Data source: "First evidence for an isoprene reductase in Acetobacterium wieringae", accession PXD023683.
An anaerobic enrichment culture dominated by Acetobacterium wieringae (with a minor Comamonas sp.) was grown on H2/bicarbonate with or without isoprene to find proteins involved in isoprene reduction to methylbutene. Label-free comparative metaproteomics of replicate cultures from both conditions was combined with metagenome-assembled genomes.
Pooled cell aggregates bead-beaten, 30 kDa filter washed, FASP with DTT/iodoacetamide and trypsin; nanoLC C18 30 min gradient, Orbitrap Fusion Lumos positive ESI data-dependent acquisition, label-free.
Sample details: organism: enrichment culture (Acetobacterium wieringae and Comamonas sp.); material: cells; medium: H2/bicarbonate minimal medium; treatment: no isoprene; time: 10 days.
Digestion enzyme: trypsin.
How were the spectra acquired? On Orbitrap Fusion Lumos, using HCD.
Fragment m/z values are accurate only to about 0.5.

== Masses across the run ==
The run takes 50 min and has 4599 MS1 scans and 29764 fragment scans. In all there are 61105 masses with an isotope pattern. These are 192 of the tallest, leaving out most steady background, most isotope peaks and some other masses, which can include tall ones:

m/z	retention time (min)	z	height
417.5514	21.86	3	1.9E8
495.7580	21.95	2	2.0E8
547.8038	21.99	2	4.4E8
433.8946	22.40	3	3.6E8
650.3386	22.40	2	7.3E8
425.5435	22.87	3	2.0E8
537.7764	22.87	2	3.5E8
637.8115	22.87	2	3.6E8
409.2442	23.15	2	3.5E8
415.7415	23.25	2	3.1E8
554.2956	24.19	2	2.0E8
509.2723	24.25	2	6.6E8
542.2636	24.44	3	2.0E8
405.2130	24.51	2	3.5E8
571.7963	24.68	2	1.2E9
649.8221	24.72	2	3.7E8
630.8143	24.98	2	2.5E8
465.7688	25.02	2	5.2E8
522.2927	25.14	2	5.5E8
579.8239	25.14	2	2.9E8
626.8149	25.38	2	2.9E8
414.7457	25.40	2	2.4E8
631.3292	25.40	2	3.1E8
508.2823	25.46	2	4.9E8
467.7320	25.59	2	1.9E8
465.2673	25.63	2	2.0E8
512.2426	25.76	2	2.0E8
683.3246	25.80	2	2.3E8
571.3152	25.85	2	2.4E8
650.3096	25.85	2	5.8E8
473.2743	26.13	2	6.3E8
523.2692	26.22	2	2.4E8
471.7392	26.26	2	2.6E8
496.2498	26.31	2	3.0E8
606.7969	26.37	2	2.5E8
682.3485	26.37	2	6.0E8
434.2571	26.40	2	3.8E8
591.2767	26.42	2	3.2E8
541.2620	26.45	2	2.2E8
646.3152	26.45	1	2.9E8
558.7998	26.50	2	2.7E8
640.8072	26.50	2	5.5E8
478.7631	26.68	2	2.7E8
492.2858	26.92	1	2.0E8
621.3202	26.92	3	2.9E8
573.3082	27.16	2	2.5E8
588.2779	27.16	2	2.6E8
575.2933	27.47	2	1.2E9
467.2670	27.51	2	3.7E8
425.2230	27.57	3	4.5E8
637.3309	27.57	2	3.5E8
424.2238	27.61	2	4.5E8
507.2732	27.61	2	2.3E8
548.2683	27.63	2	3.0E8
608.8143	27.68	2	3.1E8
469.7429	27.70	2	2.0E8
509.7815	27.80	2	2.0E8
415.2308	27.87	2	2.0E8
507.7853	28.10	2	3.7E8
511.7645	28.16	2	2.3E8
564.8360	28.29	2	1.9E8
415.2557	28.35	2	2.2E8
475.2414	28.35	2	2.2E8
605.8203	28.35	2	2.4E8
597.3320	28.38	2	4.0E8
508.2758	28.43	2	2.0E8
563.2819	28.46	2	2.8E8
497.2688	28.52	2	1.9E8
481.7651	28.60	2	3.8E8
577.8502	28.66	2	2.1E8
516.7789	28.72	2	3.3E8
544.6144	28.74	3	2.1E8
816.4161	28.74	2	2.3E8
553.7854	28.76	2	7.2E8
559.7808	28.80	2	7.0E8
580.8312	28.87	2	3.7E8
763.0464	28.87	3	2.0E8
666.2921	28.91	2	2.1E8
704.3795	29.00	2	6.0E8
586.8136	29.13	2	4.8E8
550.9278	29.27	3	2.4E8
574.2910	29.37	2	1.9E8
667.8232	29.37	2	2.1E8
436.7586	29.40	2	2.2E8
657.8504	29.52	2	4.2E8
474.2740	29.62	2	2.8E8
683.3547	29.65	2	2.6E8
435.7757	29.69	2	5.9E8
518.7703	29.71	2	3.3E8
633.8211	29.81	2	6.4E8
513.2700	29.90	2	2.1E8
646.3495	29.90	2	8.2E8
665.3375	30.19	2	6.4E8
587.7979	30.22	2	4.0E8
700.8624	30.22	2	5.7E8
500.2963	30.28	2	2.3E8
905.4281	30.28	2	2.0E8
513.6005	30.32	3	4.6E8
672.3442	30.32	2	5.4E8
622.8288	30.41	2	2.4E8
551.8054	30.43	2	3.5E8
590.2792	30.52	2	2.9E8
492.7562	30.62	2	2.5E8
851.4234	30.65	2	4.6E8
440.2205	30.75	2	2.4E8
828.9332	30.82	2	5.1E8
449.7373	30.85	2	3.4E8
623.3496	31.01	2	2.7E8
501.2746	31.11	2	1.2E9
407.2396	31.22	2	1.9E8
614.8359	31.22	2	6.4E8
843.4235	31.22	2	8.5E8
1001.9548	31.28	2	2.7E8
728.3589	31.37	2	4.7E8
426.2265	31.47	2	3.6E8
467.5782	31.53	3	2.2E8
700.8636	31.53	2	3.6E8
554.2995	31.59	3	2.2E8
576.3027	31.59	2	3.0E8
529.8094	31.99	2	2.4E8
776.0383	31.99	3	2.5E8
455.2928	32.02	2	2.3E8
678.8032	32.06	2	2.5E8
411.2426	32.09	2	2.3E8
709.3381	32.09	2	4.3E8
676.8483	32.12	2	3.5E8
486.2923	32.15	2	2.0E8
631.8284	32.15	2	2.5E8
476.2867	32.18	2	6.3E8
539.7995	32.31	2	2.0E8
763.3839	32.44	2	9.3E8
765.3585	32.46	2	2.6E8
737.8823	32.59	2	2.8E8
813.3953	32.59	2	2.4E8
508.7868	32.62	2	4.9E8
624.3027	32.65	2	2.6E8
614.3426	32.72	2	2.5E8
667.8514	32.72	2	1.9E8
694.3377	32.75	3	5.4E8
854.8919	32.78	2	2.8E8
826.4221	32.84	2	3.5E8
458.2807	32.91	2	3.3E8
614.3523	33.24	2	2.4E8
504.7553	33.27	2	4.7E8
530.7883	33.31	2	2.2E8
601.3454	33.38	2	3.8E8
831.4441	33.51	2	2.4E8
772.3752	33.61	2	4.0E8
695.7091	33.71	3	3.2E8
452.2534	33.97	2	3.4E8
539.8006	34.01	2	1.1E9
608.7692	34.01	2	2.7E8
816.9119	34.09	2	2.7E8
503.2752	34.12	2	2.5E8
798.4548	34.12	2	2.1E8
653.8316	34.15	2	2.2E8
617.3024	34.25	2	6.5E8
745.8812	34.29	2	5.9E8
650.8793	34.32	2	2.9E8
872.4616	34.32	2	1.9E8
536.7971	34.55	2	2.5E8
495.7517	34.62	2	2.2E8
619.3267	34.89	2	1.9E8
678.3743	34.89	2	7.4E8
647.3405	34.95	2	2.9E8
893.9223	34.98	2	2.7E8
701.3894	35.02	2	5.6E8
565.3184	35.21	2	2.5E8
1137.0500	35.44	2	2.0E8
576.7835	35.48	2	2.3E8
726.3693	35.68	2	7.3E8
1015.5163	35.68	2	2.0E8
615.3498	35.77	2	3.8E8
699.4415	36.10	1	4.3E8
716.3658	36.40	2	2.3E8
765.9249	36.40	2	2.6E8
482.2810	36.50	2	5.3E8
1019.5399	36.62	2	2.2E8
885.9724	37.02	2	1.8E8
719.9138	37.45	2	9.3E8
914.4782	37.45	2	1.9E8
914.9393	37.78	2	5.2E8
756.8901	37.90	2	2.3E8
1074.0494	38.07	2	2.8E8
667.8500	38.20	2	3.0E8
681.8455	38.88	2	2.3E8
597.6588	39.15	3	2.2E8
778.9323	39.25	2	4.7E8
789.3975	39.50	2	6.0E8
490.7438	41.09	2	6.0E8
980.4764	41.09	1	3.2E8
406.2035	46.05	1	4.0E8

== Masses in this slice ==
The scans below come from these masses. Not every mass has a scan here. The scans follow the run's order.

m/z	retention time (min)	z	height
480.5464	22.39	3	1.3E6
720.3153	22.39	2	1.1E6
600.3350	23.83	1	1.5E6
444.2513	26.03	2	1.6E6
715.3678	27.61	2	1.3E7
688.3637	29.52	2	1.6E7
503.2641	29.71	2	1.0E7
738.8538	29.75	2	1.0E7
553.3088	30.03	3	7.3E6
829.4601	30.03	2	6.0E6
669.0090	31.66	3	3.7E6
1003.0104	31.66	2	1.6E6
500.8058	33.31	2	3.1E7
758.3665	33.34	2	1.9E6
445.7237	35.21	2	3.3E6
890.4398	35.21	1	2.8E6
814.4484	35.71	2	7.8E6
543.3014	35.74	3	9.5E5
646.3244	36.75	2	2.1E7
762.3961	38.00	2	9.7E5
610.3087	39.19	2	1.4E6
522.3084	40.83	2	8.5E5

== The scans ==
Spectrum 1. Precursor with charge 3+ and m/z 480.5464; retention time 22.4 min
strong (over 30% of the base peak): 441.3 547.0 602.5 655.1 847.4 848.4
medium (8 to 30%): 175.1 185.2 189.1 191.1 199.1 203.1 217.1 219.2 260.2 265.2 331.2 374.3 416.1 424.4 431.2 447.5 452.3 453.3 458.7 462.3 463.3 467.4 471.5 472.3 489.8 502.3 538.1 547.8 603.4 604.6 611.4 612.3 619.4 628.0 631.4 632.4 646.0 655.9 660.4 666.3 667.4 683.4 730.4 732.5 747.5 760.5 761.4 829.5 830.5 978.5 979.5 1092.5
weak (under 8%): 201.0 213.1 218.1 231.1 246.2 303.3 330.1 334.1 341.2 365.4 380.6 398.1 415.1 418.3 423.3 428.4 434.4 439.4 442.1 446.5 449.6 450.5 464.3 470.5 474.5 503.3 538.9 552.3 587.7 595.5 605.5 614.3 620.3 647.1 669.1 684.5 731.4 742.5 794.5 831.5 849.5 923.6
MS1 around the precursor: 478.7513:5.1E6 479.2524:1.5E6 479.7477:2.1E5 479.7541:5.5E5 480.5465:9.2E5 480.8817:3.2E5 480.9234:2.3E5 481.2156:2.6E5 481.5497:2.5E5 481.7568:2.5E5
Annotated peaks: {"y1+": 175.1, "y2+": 303.3, "y4+": 502.3, "y5+": 631.4, "y6+": 760.5, "y7+": 847.4, "y7++": 424.4, "y8+": 978.5, "y8++": 489.8, "y9+": 1092.5, "y9++": 547.0, "y10++": 611.4, "y11++": 655.1, "b2+": 219.2, "b4+": 462.3, "y5-NH3+": 614.3, "y6-H2O+": 742.5, "y7-NH3+": 830.5, "y10-H2O++": 602.5, "a2+": 191.1, "y4+ isotope": 503.3, "y5+ isotope": 632.4, "y6+ isotope": 761.4, "y7-NH3+ isotope": 831.5, "y7+ isotope": 848.4, "y8+ isotope": 979.5}
Best candidate: MSENMSEEAQKR
How sure: 0.99

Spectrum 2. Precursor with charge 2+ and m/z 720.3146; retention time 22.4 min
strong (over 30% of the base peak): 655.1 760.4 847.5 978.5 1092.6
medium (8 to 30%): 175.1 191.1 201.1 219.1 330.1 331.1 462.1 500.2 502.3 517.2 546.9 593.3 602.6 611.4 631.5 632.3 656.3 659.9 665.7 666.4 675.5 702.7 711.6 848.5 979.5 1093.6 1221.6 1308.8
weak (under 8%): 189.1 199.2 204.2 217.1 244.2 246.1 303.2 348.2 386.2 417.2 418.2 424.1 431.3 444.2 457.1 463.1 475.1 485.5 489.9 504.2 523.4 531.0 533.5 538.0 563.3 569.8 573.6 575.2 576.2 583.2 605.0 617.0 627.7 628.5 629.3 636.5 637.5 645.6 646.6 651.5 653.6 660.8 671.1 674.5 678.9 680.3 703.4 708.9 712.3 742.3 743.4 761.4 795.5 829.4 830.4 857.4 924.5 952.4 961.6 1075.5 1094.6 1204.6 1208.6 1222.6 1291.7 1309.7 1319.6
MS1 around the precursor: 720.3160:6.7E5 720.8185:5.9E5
Same neutral mass as scan 1, in a different charge state and at about the same time. Recurring here: that scan's y5+, y6+, y7+, y8+, y9+, y9++, y10++ and y11++.
Annotated peaks: {"y1+": 175.1, "y2+": 303.2, "y3+": 431.3, "y4+": 502.3, "y5+": 631.5, "y6+": 760.4, "y7+": 847.5, "y8+": 978.5, "y9+": 1092.6, "y9++": 546.9, "y10+": 1221.6, "y10++": 611.4, "y11+": 1308.8, "y11++": 655.1, "b2+": 219.1, "b3+": 348.2, "b4+": 462.1, "b5+": 593.3, "b6+": 680.3, "y6-H2O+": 742.3, "y6-NH3+": 743.4, "y7-H2O+": 829.4, "y8-NH3+": 961.6, "y9-NH3+": 1075.5, "y10-NH3+": 1204.6, "y11-NH3+": 1291.7, "b2-H2O+": 201.1, "b3-H2O+": 330.1, "b4-H2O+": 444.2, "b5-H2O+": 575.2, "b5-NH3+": 576.2, "a2+": 191.1, "parent-H2O++": 711.6, "y5+ isotope": 632.3, "y6+ isotope": 761.4, "y7+ isotope": 848.5, "y8+ isotope": 979.5, "y9+ isotope": 1093.6, "y10+ isotope": 1222.6, "y11+ isotope": 1309.7}
Best candidate: MSENMSEEAQKR
How sure: 0.99

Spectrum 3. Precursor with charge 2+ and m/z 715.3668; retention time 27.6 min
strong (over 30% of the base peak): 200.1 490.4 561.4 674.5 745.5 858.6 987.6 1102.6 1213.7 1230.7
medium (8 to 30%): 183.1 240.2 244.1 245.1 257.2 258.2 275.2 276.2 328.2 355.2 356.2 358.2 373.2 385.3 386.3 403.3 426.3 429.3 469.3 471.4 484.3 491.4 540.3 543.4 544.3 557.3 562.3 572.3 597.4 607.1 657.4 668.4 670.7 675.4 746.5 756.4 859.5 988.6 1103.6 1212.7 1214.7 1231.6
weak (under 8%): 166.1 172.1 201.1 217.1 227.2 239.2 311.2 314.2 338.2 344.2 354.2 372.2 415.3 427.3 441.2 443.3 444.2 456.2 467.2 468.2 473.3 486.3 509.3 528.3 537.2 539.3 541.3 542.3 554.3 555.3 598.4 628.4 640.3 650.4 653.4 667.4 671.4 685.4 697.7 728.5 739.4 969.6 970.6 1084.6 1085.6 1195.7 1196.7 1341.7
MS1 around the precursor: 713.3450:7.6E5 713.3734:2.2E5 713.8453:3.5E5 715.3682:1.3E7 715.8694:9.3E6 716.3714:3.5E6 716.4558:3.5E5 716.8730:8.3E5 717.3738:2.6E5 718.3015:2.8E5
Annotated peaks: {"y2+": 275.2, "y3+": 403.3, "y4+": 490.4, "y5+": 561.4, "y6+": 674.5, "y7+": 745.5, "y7++": 373.2, "y8+": 858.6, "y9+": 987.6, "y10+": 1102.6, "y11+": 1230.7, "b2+": 200.1, "b3+": 328.2, "b4+": 443.3, "b5+": 572.3, "b6+": 685.4, "b7+": 756.4, "y2-H2O+": 257.2, "y3-H2O+": 385.3, "y3-NH3+": 386.3, "y4-NH3+": 473.3, "y5-H2O+": 543.4, "y6-NH3+": 657.4, "y9-H2O+": 969.6, "y10-H2O+": 1084.6, "y11-H2O+": 1212.7, "y11-NH3+": 1213.7, "y11-H2O++": 607.1, "y12-NH3+": 1341.7, "b2-NH3+": 183.1, "b3-NH3+": 311.2, "b4-NH3+": 426.3, "b5-H2O+": 554.3, "b6-H2O+": 667.4, "b6-NH3+": 668.4, "b7-NH3+": 739.4, "a2+": 172.1, "a4+": 415.3, "a5+": 544.3, "y4+ isotope": 491.4, "y5+ isotope": 562.3, "y6+ isotope": 675.4, "y7+ isotope": 746.5, "y8+ isotope": 859.5, "y9+ isotope": 988.6, "y10+ isotope": 1103.6, "y11-NH3+ isotope": 1214.7, "y11+ isotope": 1231.6}
Best candidate: AQQDELAIASQQK
How sure: 0.99

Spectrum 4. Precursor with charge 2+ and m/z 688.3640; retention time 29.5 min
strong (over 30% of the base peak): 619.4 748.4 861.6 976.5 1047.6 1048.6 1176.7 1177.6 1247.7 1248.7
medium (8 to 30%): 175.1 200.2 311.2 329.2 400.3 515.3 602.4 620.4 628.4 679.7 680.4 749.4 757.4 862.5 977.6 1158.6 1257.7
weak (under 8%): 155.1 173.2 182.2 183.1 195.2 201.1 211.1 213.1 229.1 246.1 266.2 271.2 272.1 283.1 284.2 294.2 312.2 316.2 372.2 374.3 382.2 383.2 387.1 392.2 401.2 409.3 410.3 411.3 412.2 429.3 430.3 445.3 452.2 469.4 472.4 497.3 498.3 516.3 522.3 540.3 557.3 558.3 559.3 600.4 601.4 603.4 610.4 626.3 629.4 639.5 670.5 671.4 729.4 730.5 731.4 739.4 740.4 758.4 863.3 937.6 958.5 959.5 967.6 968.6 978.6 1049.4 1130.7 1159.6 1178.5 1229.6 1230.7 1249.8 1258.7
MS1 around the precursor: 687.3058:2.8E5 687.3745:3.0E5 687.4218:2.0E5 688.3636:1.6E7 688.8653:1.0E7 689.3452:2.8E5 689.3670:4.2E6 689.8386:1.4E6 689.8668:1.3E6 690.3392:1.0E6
Annotated peaks: {"y1+": 175.1, "y2+": 246.1, "y3+": 409.3, "y4+": 522.3, "y5+": 619.4, "y6+": 748.4, "y7+": 861.6, "y8+": 976.5, "y9+": 1047.6, "y10+": 1176.7, "y11+": 1247.7, "b2+": 200.2, "b3+": 329.2, "b4+": 400.3, "b5+": 515.3, "b6+": 628.4, "b7+": 757.4, "b9+": 967.6, "b10+": 1130.7, "y3-NH3+": 392.2, "y5-NH3+": 602.4, "y6-H2O+": 730.5, "y8-H2O+": 958.5, "y10-H2O+": 1158.6, "y11-H2O+": 1229.6, "b2-H2O+": 182.2, "b2-NH3+": 183.1, "b3-H2O+": 311.2, "b4-H2O+": 382.2, "b4-NH3+": 383.2, "b5-H2O+": 497.3, "b6-H2O+": 610.4, "b7-H2O+": 739.4, "b7-NH3+": 740.4, "a4+": 372.2, "a6+": 600.4, "a7+": 729.4, "parent-H2O++": 679.7, "b4+ isotope": 401.2, "y3+ isotope": 410.3, "b5+ isotope": 516.3, "y5-NH3+ isotope": 603.4, "y5+ isotope": 620.4, "b6+ isotope": 629.4, "y6+ isotope": 749.4, "b7+ isotope": 758.4, "y7+ isotope": 862.5, "b9+ isotope": 968.6, "y8+ isotope": 977.6, "y9+ isotope": 1048.6, "y10+ isotope": 1177.6, "y11+ isotope": 1248.7}
Best candidate: KAEADLEPLYAR
How sure: 0.99

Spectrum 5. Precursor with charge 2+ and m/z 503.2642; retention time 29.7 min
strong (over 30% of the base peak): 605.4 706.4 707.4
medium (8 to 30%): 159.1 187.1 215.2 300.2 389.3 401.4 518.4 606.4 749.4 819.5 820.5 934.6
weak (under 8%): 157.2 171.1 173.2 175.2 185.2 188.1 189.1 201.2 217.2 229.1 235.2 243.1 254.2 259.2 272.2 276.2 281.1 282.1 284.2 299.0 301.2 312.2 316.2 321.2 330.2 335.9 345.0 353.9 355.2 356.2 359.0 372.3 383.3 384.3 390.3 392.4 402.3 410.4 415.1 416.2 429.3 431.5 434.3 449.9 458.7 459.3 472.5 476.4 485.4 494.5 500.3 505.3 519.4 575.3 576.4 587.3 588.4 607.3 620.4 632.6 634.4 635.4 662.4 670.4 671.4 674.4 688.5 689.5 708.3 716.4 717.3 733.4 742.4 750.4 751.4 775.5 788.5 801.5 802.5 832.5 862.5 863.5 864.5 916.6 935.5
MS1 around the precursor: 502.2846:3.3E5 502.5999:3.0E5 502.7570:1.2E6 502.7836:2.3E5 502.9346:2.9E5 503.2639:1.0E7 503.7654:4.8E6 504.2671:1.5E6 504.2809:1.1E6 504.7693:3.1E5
Annotated peaks: {"y1+": 175.2, "y2+": 276.2, "y3+": 389.3, "y4+": 518.4, "y5+": 605.4, "y6+": 706.4, "y7+": 819.5, "y8+": 934.6, "b2+": 187.1, "b3+": 300.2, "y2-NH3+": 259.2, "y3-NH3+": 372.3, "y4-H2O+": 500.3, "y5-H2O+": 587.3, "y6-H2O+": 688.5, "y7-H2O+": 801.5, "b4-H2O+": 383.3, "a2+": 159.1, "a3+": 272.2, "b4+ or y7-H2O++": 401.4, "y3+ isotope": 390.3, "y4+ isotope": 519.4, "y5+ isotope": 606.4, "y6+ isotope": 707.4, "y7+ isotope": 820.5, "y8+ isotope": 935.5}
Best candidate: ADLTSELTR
How sure: 0.99

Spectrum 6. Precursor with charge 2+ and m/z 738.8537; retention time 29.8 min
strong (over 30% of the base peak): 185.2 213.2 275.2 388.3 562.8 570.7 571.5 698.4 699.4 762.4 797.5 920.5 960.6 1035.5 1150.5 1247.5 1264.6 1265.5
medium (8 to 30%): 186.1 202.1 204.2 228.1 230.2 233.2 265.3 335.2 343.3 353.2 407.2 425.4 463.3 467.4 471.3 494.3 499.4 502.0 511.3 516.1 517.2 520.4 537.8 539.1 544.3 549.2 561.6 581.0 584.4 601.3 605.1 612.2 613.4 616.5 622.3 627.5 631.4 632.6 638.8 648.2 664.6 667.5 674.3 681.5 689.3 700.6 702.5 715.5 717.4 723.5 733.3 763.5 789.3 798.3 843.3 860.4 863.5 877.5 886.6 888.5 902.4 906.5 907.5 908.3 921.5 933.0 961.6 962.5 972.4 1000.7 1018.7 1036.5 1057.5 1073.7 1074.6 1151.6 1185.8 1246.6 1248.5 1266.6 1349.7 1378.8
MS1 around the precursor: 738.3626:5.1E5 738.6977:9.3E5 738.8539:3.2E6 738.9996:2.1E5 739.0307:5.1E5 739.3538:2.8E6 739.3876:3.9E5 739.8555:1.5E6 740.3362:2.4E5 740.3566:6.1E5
Annotated peaks: {"y2+": 204.2, "y3+": 275.2, "y4+": 388.3, "y5+": 517.2, "y6+": 631.4, "y7+": 762.4, "y8+": 863.5, "y9+": 920.5, "y10+": 1035.5, "y11+": 1150.5, "y12+": 1264.6, "b2+": 213.2, "b7+": 715.5, "b9+": 960.6, "y6-H2O+": 613.4, "y12-NH3+": 1247.5, "b7-NH3+": 698.4, "a2+": 185.2, "b7-NH3+ isotope": 699.4, "y7+ isotope": 763.5, "y9+ isotope": 921.5, "b9+ isotope": 961.6, "y10+ isotope": 1036.5, "y11+ isotope": 1151.6, "y12-NH3+ isotope": 1248.5, "y12+ isotope": 1265.5}
Best candidate: VLNDDGTMNELAGK
How sure: 0.99

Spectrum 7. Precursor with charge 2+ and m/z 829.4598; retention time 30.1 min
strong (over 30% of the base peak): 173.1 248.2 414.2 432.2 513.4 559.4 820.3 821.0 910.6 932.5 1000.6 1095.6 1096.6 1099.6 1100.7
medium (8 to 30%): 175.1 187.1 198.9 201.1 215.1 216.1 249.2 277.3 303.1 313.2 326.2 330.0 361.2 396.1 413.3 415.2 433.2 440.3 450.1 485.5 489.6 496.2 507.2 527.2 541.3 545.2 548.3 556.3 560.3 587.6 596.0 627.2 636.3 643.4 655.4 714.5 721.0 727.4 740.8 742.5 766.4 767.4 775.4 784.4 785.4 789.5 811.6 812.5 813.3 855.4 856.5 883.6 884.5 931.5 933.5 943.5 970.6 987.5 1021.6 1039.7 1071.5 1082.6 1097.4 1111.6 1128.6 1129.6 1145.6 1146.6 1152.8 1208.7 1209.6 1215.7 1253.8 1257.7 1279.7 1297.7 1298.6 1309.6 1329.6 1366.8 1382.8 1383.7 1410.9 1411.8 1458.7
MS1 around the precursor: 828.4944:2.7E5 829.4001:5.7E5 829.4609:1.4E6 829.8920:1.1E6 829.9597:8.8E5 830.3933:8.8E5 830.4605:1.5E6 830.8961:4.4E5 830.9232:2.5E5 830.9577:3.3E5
Annotated peaks: {"y2+": 248.2, "y3+": 361.2, "y5+": 559.4, "y7+": 775.4, "y9+": 931.5, "y11+": 1145.6, "b4+": 513.4, "b6+": 727.4, "b7+": 784.4, "b8+": 883.6, "b9+": 970.6, "b10+": 1099.6, "b12+": 1297.7, "b13+": 1410.9, "y8-H2O+": 856.5, "b10-NH3+": 1082.6, "b12-H2O+": 1279.7, "parent-H2O++": 820.3, "y5+ isotope": 560.3, "b10+ isotope": 1100.7, "b12+ isotope": 1298.6, "b13+ isotope": 1411.8}
Best candidate: QRIDTLGVSEPTITK
How sure: 0.99

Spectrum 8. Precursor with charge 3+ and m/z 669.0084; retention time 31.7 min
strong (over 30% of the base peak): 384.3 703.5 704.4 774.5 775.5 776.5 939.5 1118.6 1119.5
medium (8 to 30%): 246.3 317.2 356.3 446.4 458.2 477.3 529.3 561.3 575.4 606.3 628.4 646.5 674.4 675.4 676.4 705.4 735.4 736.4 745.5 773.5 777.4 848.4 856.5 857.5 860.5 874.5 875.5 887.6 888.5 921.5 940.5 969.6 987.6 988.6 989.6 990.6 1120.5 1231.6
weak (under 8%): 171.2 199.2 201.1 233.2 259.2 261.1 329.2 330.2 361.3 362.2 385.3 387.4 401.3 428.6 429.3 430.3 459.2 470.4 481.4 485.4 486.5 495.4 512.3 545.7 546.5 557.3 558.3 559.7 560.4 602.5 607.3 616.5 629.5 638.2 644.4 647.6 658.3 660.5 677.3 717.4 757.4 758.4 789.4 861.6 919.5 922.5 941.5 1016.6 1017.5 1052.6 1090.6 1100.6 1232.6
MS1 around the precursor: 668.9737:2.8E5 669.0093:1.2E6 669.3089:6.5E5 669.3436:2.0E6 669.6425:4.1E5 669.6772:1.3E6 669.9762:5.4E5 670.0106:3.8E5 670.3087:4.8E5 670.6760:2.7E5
Annotated peaks: {"y2+": 246.3, "y3+": 317.2, "y4+": 446.4, "y5+": 575.4, "y6+": 646.5, "y7+": 703.5, "y8+": 774.5, "y9+": 887.6, "y10+": 1016.6, "b4+": 384.3, "b5+": 481.4, "b6+": 644.4, "b7+": 745.5, "b8+": 860.5, "b9+": 989.6, "b9++": 495.4, "b10+": 1118.6, "b11+": 1231.6, "y4-NH3+": 429.3, "y5-H2O+": 557.3, "y6-H2O+": 628.4, "y8-NH3+": 757.4, "b10-H2O+": 1100.6, "a4+": 356.3, "b4+ isotope": 385.3, "y6+ isotope": 647.6, "y7+ isotope": 704.4, "y8+ isotope": 775.5, "b8+ isotope": 861.6, "y9+ isotope": 888.5, "b9+ isotope": 990.6, "y10+ isotope": 1017.5, "b10+ isotope": 1119.5, "b11+ isotope": 1232.6}
Best candidate: KVGVPYTDEEIAGAEEAVK
How sure: 0.99

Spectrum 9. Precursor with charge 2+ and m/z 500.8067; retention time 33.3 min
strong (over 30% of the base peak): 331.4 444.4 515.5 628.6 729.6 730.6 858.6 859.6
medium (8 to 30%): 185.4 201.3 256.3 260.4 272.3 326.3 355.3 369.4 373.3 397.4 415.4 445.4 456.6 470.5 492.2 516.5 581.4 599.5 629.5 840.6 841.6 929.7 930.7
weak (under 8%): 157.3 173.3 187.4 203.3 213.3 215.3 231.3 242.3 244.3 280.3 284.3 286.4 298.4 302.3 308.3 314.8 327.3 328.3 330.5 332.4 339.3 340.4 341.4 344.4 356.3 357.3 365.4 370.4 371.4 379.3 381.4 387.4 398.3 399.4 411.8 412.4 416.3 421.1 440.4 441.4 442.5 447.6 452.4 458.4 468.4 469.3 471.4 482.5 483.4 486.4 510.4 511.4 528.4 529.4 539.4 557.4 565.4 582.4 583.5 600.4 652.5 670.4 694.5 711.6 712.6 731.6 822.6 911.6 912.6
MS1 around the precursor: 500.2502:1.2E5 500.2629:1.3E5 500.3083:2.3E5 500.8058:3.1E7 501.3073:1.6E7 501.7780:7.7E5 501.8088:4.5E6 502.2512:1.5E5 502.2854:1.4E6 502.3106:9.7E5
Annotated peaks: {"y2+": 260.4, "y3+": 331.4, "y4+": 444.4, "y5+": 515.5, "y6+": 628.6, "y7+": 729.6, "y8+": 858.6, "y9+": 929.7, "b3+": 272.3, "b4+": 373.3, "b5+": 486.4, "b6+": 557.4, "b7+": 670.4, "y2-H2O+": 242.3, "y7-H2O+": 711.6, "y7-NH3+": 712.6, "y8-H2O+": 840.6, "y9-H2O++": 456.6, "b4-H2O+": 355.3, "b5-H2O+": 468.4, "b6-H2O+": 539.4, "b7-H2O+": 652.5, "a3+": 244.3, "parent-H2O++": 492.2, "y4+ isotope": 445.4, "b5-H2O+ isotope": 469.3, "y5+ isotope": 516.5, "y6+ isotope": 629.5, "y7+ isotope": 730.6, "y8+ isotope": 859.6, "y9+ isotope": 930.7}
Best candidate: AAETLAIALK
How sure: 0.99

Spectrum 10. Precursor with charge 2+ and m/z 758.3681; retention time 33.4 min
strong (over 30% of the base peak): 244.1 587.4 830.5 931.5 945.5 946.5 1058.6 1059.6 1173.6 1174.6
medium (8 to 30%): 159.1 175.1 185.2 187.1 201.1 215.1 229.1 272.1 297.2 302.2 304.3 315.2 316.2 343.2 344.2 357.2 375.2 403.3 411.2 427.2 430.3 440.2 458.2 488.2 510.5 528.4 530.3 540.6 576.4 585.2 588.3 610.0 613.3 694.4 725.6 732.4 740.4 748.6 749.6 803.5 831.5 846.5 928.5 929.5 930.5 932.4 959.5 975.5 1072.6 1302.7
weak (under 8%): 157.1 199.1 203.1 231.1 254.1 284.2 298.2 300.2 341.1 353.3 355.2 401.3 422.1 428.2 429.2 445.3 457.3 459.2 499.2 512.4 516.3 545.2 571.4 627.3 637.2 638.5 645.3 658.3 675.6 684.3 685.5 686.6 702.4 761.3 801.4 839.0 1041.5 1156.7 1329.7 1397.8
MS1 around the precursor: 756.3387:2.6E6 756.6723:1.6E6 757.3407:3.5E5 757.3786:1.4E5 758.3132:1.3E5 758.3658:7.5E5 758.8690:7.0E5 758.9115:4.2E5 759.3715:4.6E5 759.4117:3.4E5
Annotated peaks: {"y1+": 175.1, "y2+": 304.3, "y3+": 403.3, "y4+": 516.3, "y5+": 587.4, "y6+": 702.4, "y8+": 830.5, "y9+": 945.5, "y10+": 1058.6, "y11+": 1173.6, "y13+": 1329.7, "b2+": 187.1, "b3+": 244.1, "b4+": 343.2, "b5+": 458.2, "b6+": 571.4, "y1-H2O+": 157.1, "y4-NH3+": 499.2, "y6-H2O+": 684.3, "y9-NH3+": 928.5, "y10-NH3+": 1041.5, "y11-NH3+": 1156.7, "b5-H2O+": 440.2, "a2+": 159.1, "a4+": 315.2, "a5+": 430.3, "a7+": 658.3, "parent-H2O++": 749.6, "b5+ isotope": 459.2, "y5+ isotope": 588.3, "y8+ isotope": 831.5, "y9+ isotope": 946.5, "y11+ isotope": 1174.6}
Best candidate: DAGVDIDAGDALVER
How sure: 0.99

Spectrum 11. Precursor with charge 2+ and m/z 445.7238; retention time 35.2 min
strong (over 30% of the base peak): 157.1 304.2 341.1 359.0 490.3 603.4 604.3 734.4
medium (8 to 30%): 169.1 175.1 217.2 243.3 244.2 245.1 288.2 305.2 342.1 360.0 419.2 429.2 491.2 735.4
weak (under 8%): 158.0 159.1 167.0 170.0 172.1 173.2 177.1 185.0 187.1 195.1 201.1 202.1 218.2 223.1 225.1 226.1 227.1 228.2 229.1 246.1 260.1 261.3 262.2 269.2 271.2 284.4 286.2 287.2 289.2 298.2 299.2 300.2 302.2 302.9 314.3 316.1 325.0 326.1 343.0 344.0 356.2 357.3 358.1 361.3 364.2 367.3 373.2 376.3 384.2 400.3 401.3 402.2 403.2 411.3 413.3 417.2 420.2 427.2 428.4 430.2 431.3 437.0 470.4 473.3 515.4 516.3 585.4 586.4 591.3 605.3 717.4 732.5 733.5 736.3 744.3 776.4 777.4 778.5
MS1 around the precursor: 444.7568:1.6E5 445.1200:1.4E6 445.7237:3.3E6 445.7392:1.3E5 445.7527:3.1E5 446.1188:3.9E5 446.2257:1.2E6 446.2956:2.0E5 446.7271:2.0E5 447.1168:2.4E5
Annotated peaks: {"y1+": 175.1, "y4+": 490.3, "y5+": 603.4, "y6+": 717.4, "b3+": 401.3, "y1-H2O+": 157.1, "y4-NH3+": 473.3, "b3-NH3+": 384.2, "a2+": 260.1, "a3+": 373.2, "b2+ or y2+": 288.2, "y4+ isotope": 491.2, "y5+ isotope": 604.3}
Best candidate: (ac)-MNLSDLR
How sure: 0.99

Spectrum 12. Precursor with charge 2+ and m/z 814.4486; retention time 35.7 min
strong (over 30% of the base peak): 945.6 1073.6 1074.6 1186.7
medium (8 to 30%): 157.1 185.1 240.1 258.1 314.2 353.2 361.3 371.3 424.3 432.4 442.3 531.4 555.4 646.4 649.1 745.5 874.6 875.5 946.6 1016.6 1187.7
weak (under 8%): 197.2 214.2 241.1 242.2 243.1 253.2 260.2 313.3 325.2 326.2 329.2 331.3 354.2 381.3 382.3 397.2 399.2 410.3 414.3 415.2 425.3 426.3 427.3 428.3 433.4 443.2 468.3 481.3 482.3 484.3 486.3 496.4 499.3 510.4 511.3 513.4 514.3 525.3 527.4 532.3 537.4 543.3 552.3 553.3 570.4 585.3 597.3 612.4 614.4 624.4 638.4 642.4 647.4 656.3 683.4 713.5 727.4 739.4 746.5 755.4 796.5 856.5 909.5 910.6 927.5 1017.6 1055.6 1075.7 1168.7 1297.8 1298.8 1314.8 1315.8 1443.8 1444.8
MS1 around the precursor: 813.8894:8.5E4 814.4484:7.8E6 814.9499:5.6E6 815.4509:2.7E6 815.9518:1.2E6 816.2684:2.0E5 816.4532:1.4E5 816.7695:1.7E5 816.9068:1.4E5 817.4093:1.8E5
Annotated peaks: {"y2+": 260.2, "y3+": 361.3, "y4+": 432.4, "y5+": 531.4, "y6+": 646.4, "y7+": 745.5, "y8+": 874.6, "y9+": 945.6, "y10+": 1016.6, "y11+": 1073.6, "y12+": 1186.7, "y13+": 1314.8, "y14+": 1443.8, "b2+": 185.1, "b3+": 314.2, "b4+": 442.3, "b5+": 555.4, "b6+": 612.4, "b7+": 683.4, "y5-H2O+": 513.4, "y5-NH3+": 514.3, "y7-H2O+": 727.4, "y8-H2O+": 856.5, "y9-H2O+": 927.5, "y11-H2O+": 1055.6, "y13-NH3+": 1297.8, "y13-H2O++": 649.1, "b4-H2O+": 424.3, "a2+": 157.1, "a5+": 527.4, "y4+ isotope": 433.4, "b4+ isotope": 443.2, "y5+ isotope": 532.3, "y6+ isotope": 647.4, "y7+ isotope": 746.5, "y8+ isotope": 875.5, "y9+ isotope": 946.6, "y10+ isotope": 1017.6, "y11+ isotope": 1074.6, "y12+ isotope": 1187.7, "y13-NH3+ isotope": 1298.8, "y13+ isotope": 1315.8, "y14+ isotope": 1444.8}
Best candidate: ALEQLGAAEVDVATLK
How sure: 0.99

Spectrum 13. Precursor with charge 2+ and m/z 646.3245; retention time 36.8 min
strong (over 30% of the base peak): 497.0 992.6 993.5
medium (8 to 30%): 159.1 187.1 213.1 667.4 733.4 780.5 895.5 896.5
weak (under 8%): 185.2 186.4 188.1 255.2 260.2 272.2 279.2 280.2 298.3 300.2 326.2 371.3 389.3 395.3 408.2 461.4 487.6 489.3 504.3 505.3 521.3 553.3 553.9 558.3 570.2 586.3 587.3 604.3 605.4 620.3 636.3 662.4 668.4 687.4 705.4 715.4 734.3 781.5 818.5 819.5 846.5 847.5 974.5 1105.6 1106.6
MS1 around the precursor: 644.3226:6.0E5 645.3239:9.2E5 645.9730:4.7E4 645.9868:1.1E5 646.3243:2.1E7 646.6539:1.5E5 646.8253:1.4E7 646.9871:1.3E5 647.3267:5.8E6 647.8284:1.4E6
Annotated peaks: {"y2+": 260.2, "y3+": 389.3, "y4+": 504.3, "y5+": 667.4, "y6+": 780.5, "y7+": 895.5, "y8+": 992.6, "y8++": 497.0, "y9+": 1105.6, "y9++": 553.3, "b2+": 187.1, "b3+": 300.2, "y3-H2O+": 371.3, "y8-H2O+": 974.5, "a2+": 159.1, "y4+ isotope": 505.3, "y5+ isotope": 668.4, "y6+ isotope": 781.5, "y7+ isotope": 896.5, "y8+ isotope": 993.5, "y9+ isotope": 1106.6}
Best candidate: DALPDIYDEIK
How sure: 0.99

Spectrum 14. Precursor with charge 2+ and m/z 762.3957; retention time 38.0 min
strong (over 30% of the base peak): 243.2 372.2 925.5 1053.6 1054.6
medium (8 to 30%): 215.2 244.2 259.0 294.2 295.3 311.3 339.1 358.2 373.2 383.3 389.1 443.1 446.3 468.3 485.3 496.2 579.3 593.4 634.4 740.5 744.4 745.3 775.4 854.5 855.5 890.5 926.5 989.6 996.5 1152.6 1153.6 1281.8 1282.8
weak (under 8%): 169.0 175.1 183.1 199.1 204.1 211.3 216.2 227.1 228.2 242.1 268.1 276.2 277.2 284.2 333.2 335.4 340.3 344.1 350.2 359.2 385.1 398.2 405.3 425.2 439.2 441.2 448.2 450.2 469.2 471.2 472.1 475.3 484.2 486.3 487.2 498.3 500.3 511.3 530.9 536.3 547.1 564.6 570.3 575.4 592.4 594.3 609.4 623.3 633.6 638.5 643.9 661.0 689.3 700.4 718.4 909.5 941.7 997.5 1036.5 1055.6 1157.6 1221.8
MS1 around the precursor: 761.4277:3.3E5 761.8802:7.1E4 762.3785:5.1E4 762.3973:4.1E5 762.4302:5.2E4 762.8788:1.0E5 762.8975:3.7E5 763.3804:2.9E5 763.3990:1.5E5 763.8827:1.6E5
Annotated peaks: {"y1+": 175.1, "y2+": 276.2, "y4+": 446.3, "y5+": 593.4, "y6+": 740.5, "y7+": 854.5, "y8+": 925.5, "y9+": 996.5, "y10+": 1053.6, "y11+": 1152.6, "y12+": 1281.8, "b2+": 243.2, "b3+": 372.2, "b4+": 471.2, "y5-H2O+": 575.4, "y10-NH3+": 1036.5, "a2+": 215.2, "a5+": 500.3, "y5+ isotope": 594.3, "y7+ isotope": 855.5, "y8+ isotope": 926.5, "y9+ isotope": 997.5, "y10+ isotope": 1054.6, "y11+ isotope": 1153.6, "y12+ isotope": 1282.8}
Best candidate: IEEVGAANFFGITR
How sure: 0.99

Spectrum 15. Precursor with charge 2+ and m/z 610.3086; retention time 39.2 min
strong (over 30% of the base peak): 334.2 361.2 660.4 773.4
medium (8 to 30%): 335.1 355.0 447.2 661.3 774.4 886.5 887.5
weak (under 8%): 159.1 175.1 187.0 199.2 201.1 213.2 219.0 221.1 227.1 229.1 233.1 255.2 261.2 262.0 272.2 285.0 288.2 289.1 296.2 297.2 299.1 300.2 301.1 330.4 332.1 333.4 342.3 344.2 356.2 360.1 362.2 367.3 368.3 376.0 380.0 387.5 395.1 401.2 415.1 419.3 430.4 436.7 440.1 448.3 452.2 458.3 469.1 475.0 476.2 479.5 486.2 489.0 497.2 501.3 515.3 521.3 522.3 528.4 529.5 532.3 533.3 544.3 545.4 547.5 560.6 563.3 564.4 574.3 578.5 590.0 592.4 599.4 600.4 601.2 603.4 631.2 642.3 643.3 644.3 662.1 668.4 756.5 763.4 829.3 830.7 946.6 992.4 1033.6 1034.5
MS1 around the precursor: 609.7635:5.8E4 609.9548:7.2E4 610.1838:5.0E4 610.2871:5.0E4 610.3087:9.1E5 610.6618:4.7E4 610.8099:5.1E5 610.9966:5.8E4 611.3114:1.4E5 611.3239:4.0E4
Annotated peaks: {"y1+": 175.1, "y2+": 361.2, "y3+": 476.2, "y4+": 563.3, "y5+": 660.4, "y6+": 773.4, "y7+": 886.5, "y8+": 1033.6, "b2+": 187.0, "b3+": 334.2, "b4+": 447.2, "y3-H2O+": 458.3, "y5-NH3+": 643.3, "a4+": 419.3, "y2+ isotope": 362.2, "b4+ isotope": 448.3, "y5-NH3+ isotope": 644.3, "y5+ isotope": 661.3, "y6+ isotope": 774.4, "y7+ isotope": 887.5, "y8+ isotope": 1034.5}
Best candidate: DAFLIPSDWR
How sure: 0.99

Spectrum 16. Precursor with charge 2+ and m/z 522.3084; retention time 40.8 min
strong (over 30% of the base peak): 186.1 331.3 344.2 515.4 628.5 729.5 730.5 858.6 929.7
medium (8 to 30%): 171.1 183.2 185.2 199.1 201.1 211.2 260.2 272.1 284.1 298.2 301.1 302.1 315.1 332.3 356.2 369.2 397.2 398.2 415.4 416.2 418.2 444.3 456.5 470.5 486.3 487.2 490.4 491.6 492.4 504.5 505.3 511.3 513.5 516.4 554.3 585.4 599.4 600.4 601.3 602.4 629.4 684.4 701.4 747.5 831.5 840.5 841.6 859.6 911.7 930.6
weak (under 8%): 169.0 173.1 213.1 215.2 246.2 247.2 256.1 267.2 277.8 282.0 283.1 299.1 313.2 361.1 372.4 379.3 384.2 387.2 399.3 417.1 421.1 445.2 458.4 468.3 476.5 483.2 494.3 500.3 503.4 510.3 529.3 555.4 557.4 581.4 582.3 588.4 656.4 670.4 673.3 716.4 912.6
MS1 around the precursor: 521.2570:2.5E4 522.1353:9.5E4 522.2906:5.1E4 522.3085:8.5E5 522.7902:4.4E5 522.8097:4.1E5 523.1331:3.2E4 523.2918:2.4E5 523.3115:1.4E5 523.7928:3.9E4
Compared with scan 9, the neutral mass is about 43.00 Da heavier. Recurring here: that scan's y2+, y3+, y4+, y5+, y6+, y7+, y8+ and y9+. Moved by the same mass: scan 9's b3+ to 315.1, b4+ to 416.2, b5+ to 529.3, b6+ to 600.4.
Annotated peaks: {"y2+": 260.2, "y3+": 331.3, "y4+": 444.3, "y5+": 515.4, "y6+": 628.5, "y7+": 729.5, "y8+": 858.6, "y9+": 929.7, "b2+": 186.1, "b3+": 315.1, "b4+": 416.2, "b5+": 529.3, "b6+": 600.4, "b4-H2O+": 398.2, "b5-H2O+": 511.3, "parent-H2O++": 513.5, "b4-H2O+ isotope": 399.3, "y4+ isotope": 445.2, "y5+ isotope": 516.4, "y6+ isotope": 629.4, "y7+ isotope": 730.5, "y8+ isotope": 859.6, "y9+ isotope": 930.6}
Best candidate: (carb)-AAETLAIALK
How sure: 0.65

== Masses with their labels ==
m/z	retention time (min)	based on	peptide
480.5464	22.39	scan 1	MSENMSEEAQKR
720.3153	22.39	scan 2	MSENMSEEAQKR
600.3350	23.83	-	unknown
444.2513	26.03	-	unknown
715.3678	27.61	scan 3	AQQDELAIASQQK
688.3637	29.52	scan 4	KAEADLEPLYAR
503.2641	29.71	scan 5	ADLTSELTR
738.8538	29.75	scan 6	VLNDDGTMNELAGK
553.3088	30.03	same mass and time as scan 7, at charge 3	QRIDTLGVSEPTITK
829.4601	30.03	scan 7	QRIDTLGVSEPTITK
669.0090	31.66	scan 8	KVGVPYTDEEIAGAEEAVK
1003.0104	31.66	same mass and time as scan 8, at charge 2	KVGVPYTDEEIAGAEEAVK
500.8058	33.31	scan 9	AAETLAIALK
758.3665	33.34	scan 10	DAGVDIDAGDALVER
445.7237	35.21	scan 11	(ac)-MNLSDLR
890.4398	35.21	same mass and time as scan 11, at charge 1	(ac)-MNLSDLR
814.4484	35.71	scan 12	ALEQLGAAEVDVATLK
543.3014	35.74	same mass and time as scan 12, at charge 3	ALEQLGAAEVDVATLK
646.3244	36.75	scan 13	DALPDIYDEIK
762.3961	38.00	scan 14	IEEVGAANFFGITR
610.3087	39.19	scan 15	DAFLIPSDWR
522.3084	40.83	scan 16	(carb)-AAETLAIALK (uncertain)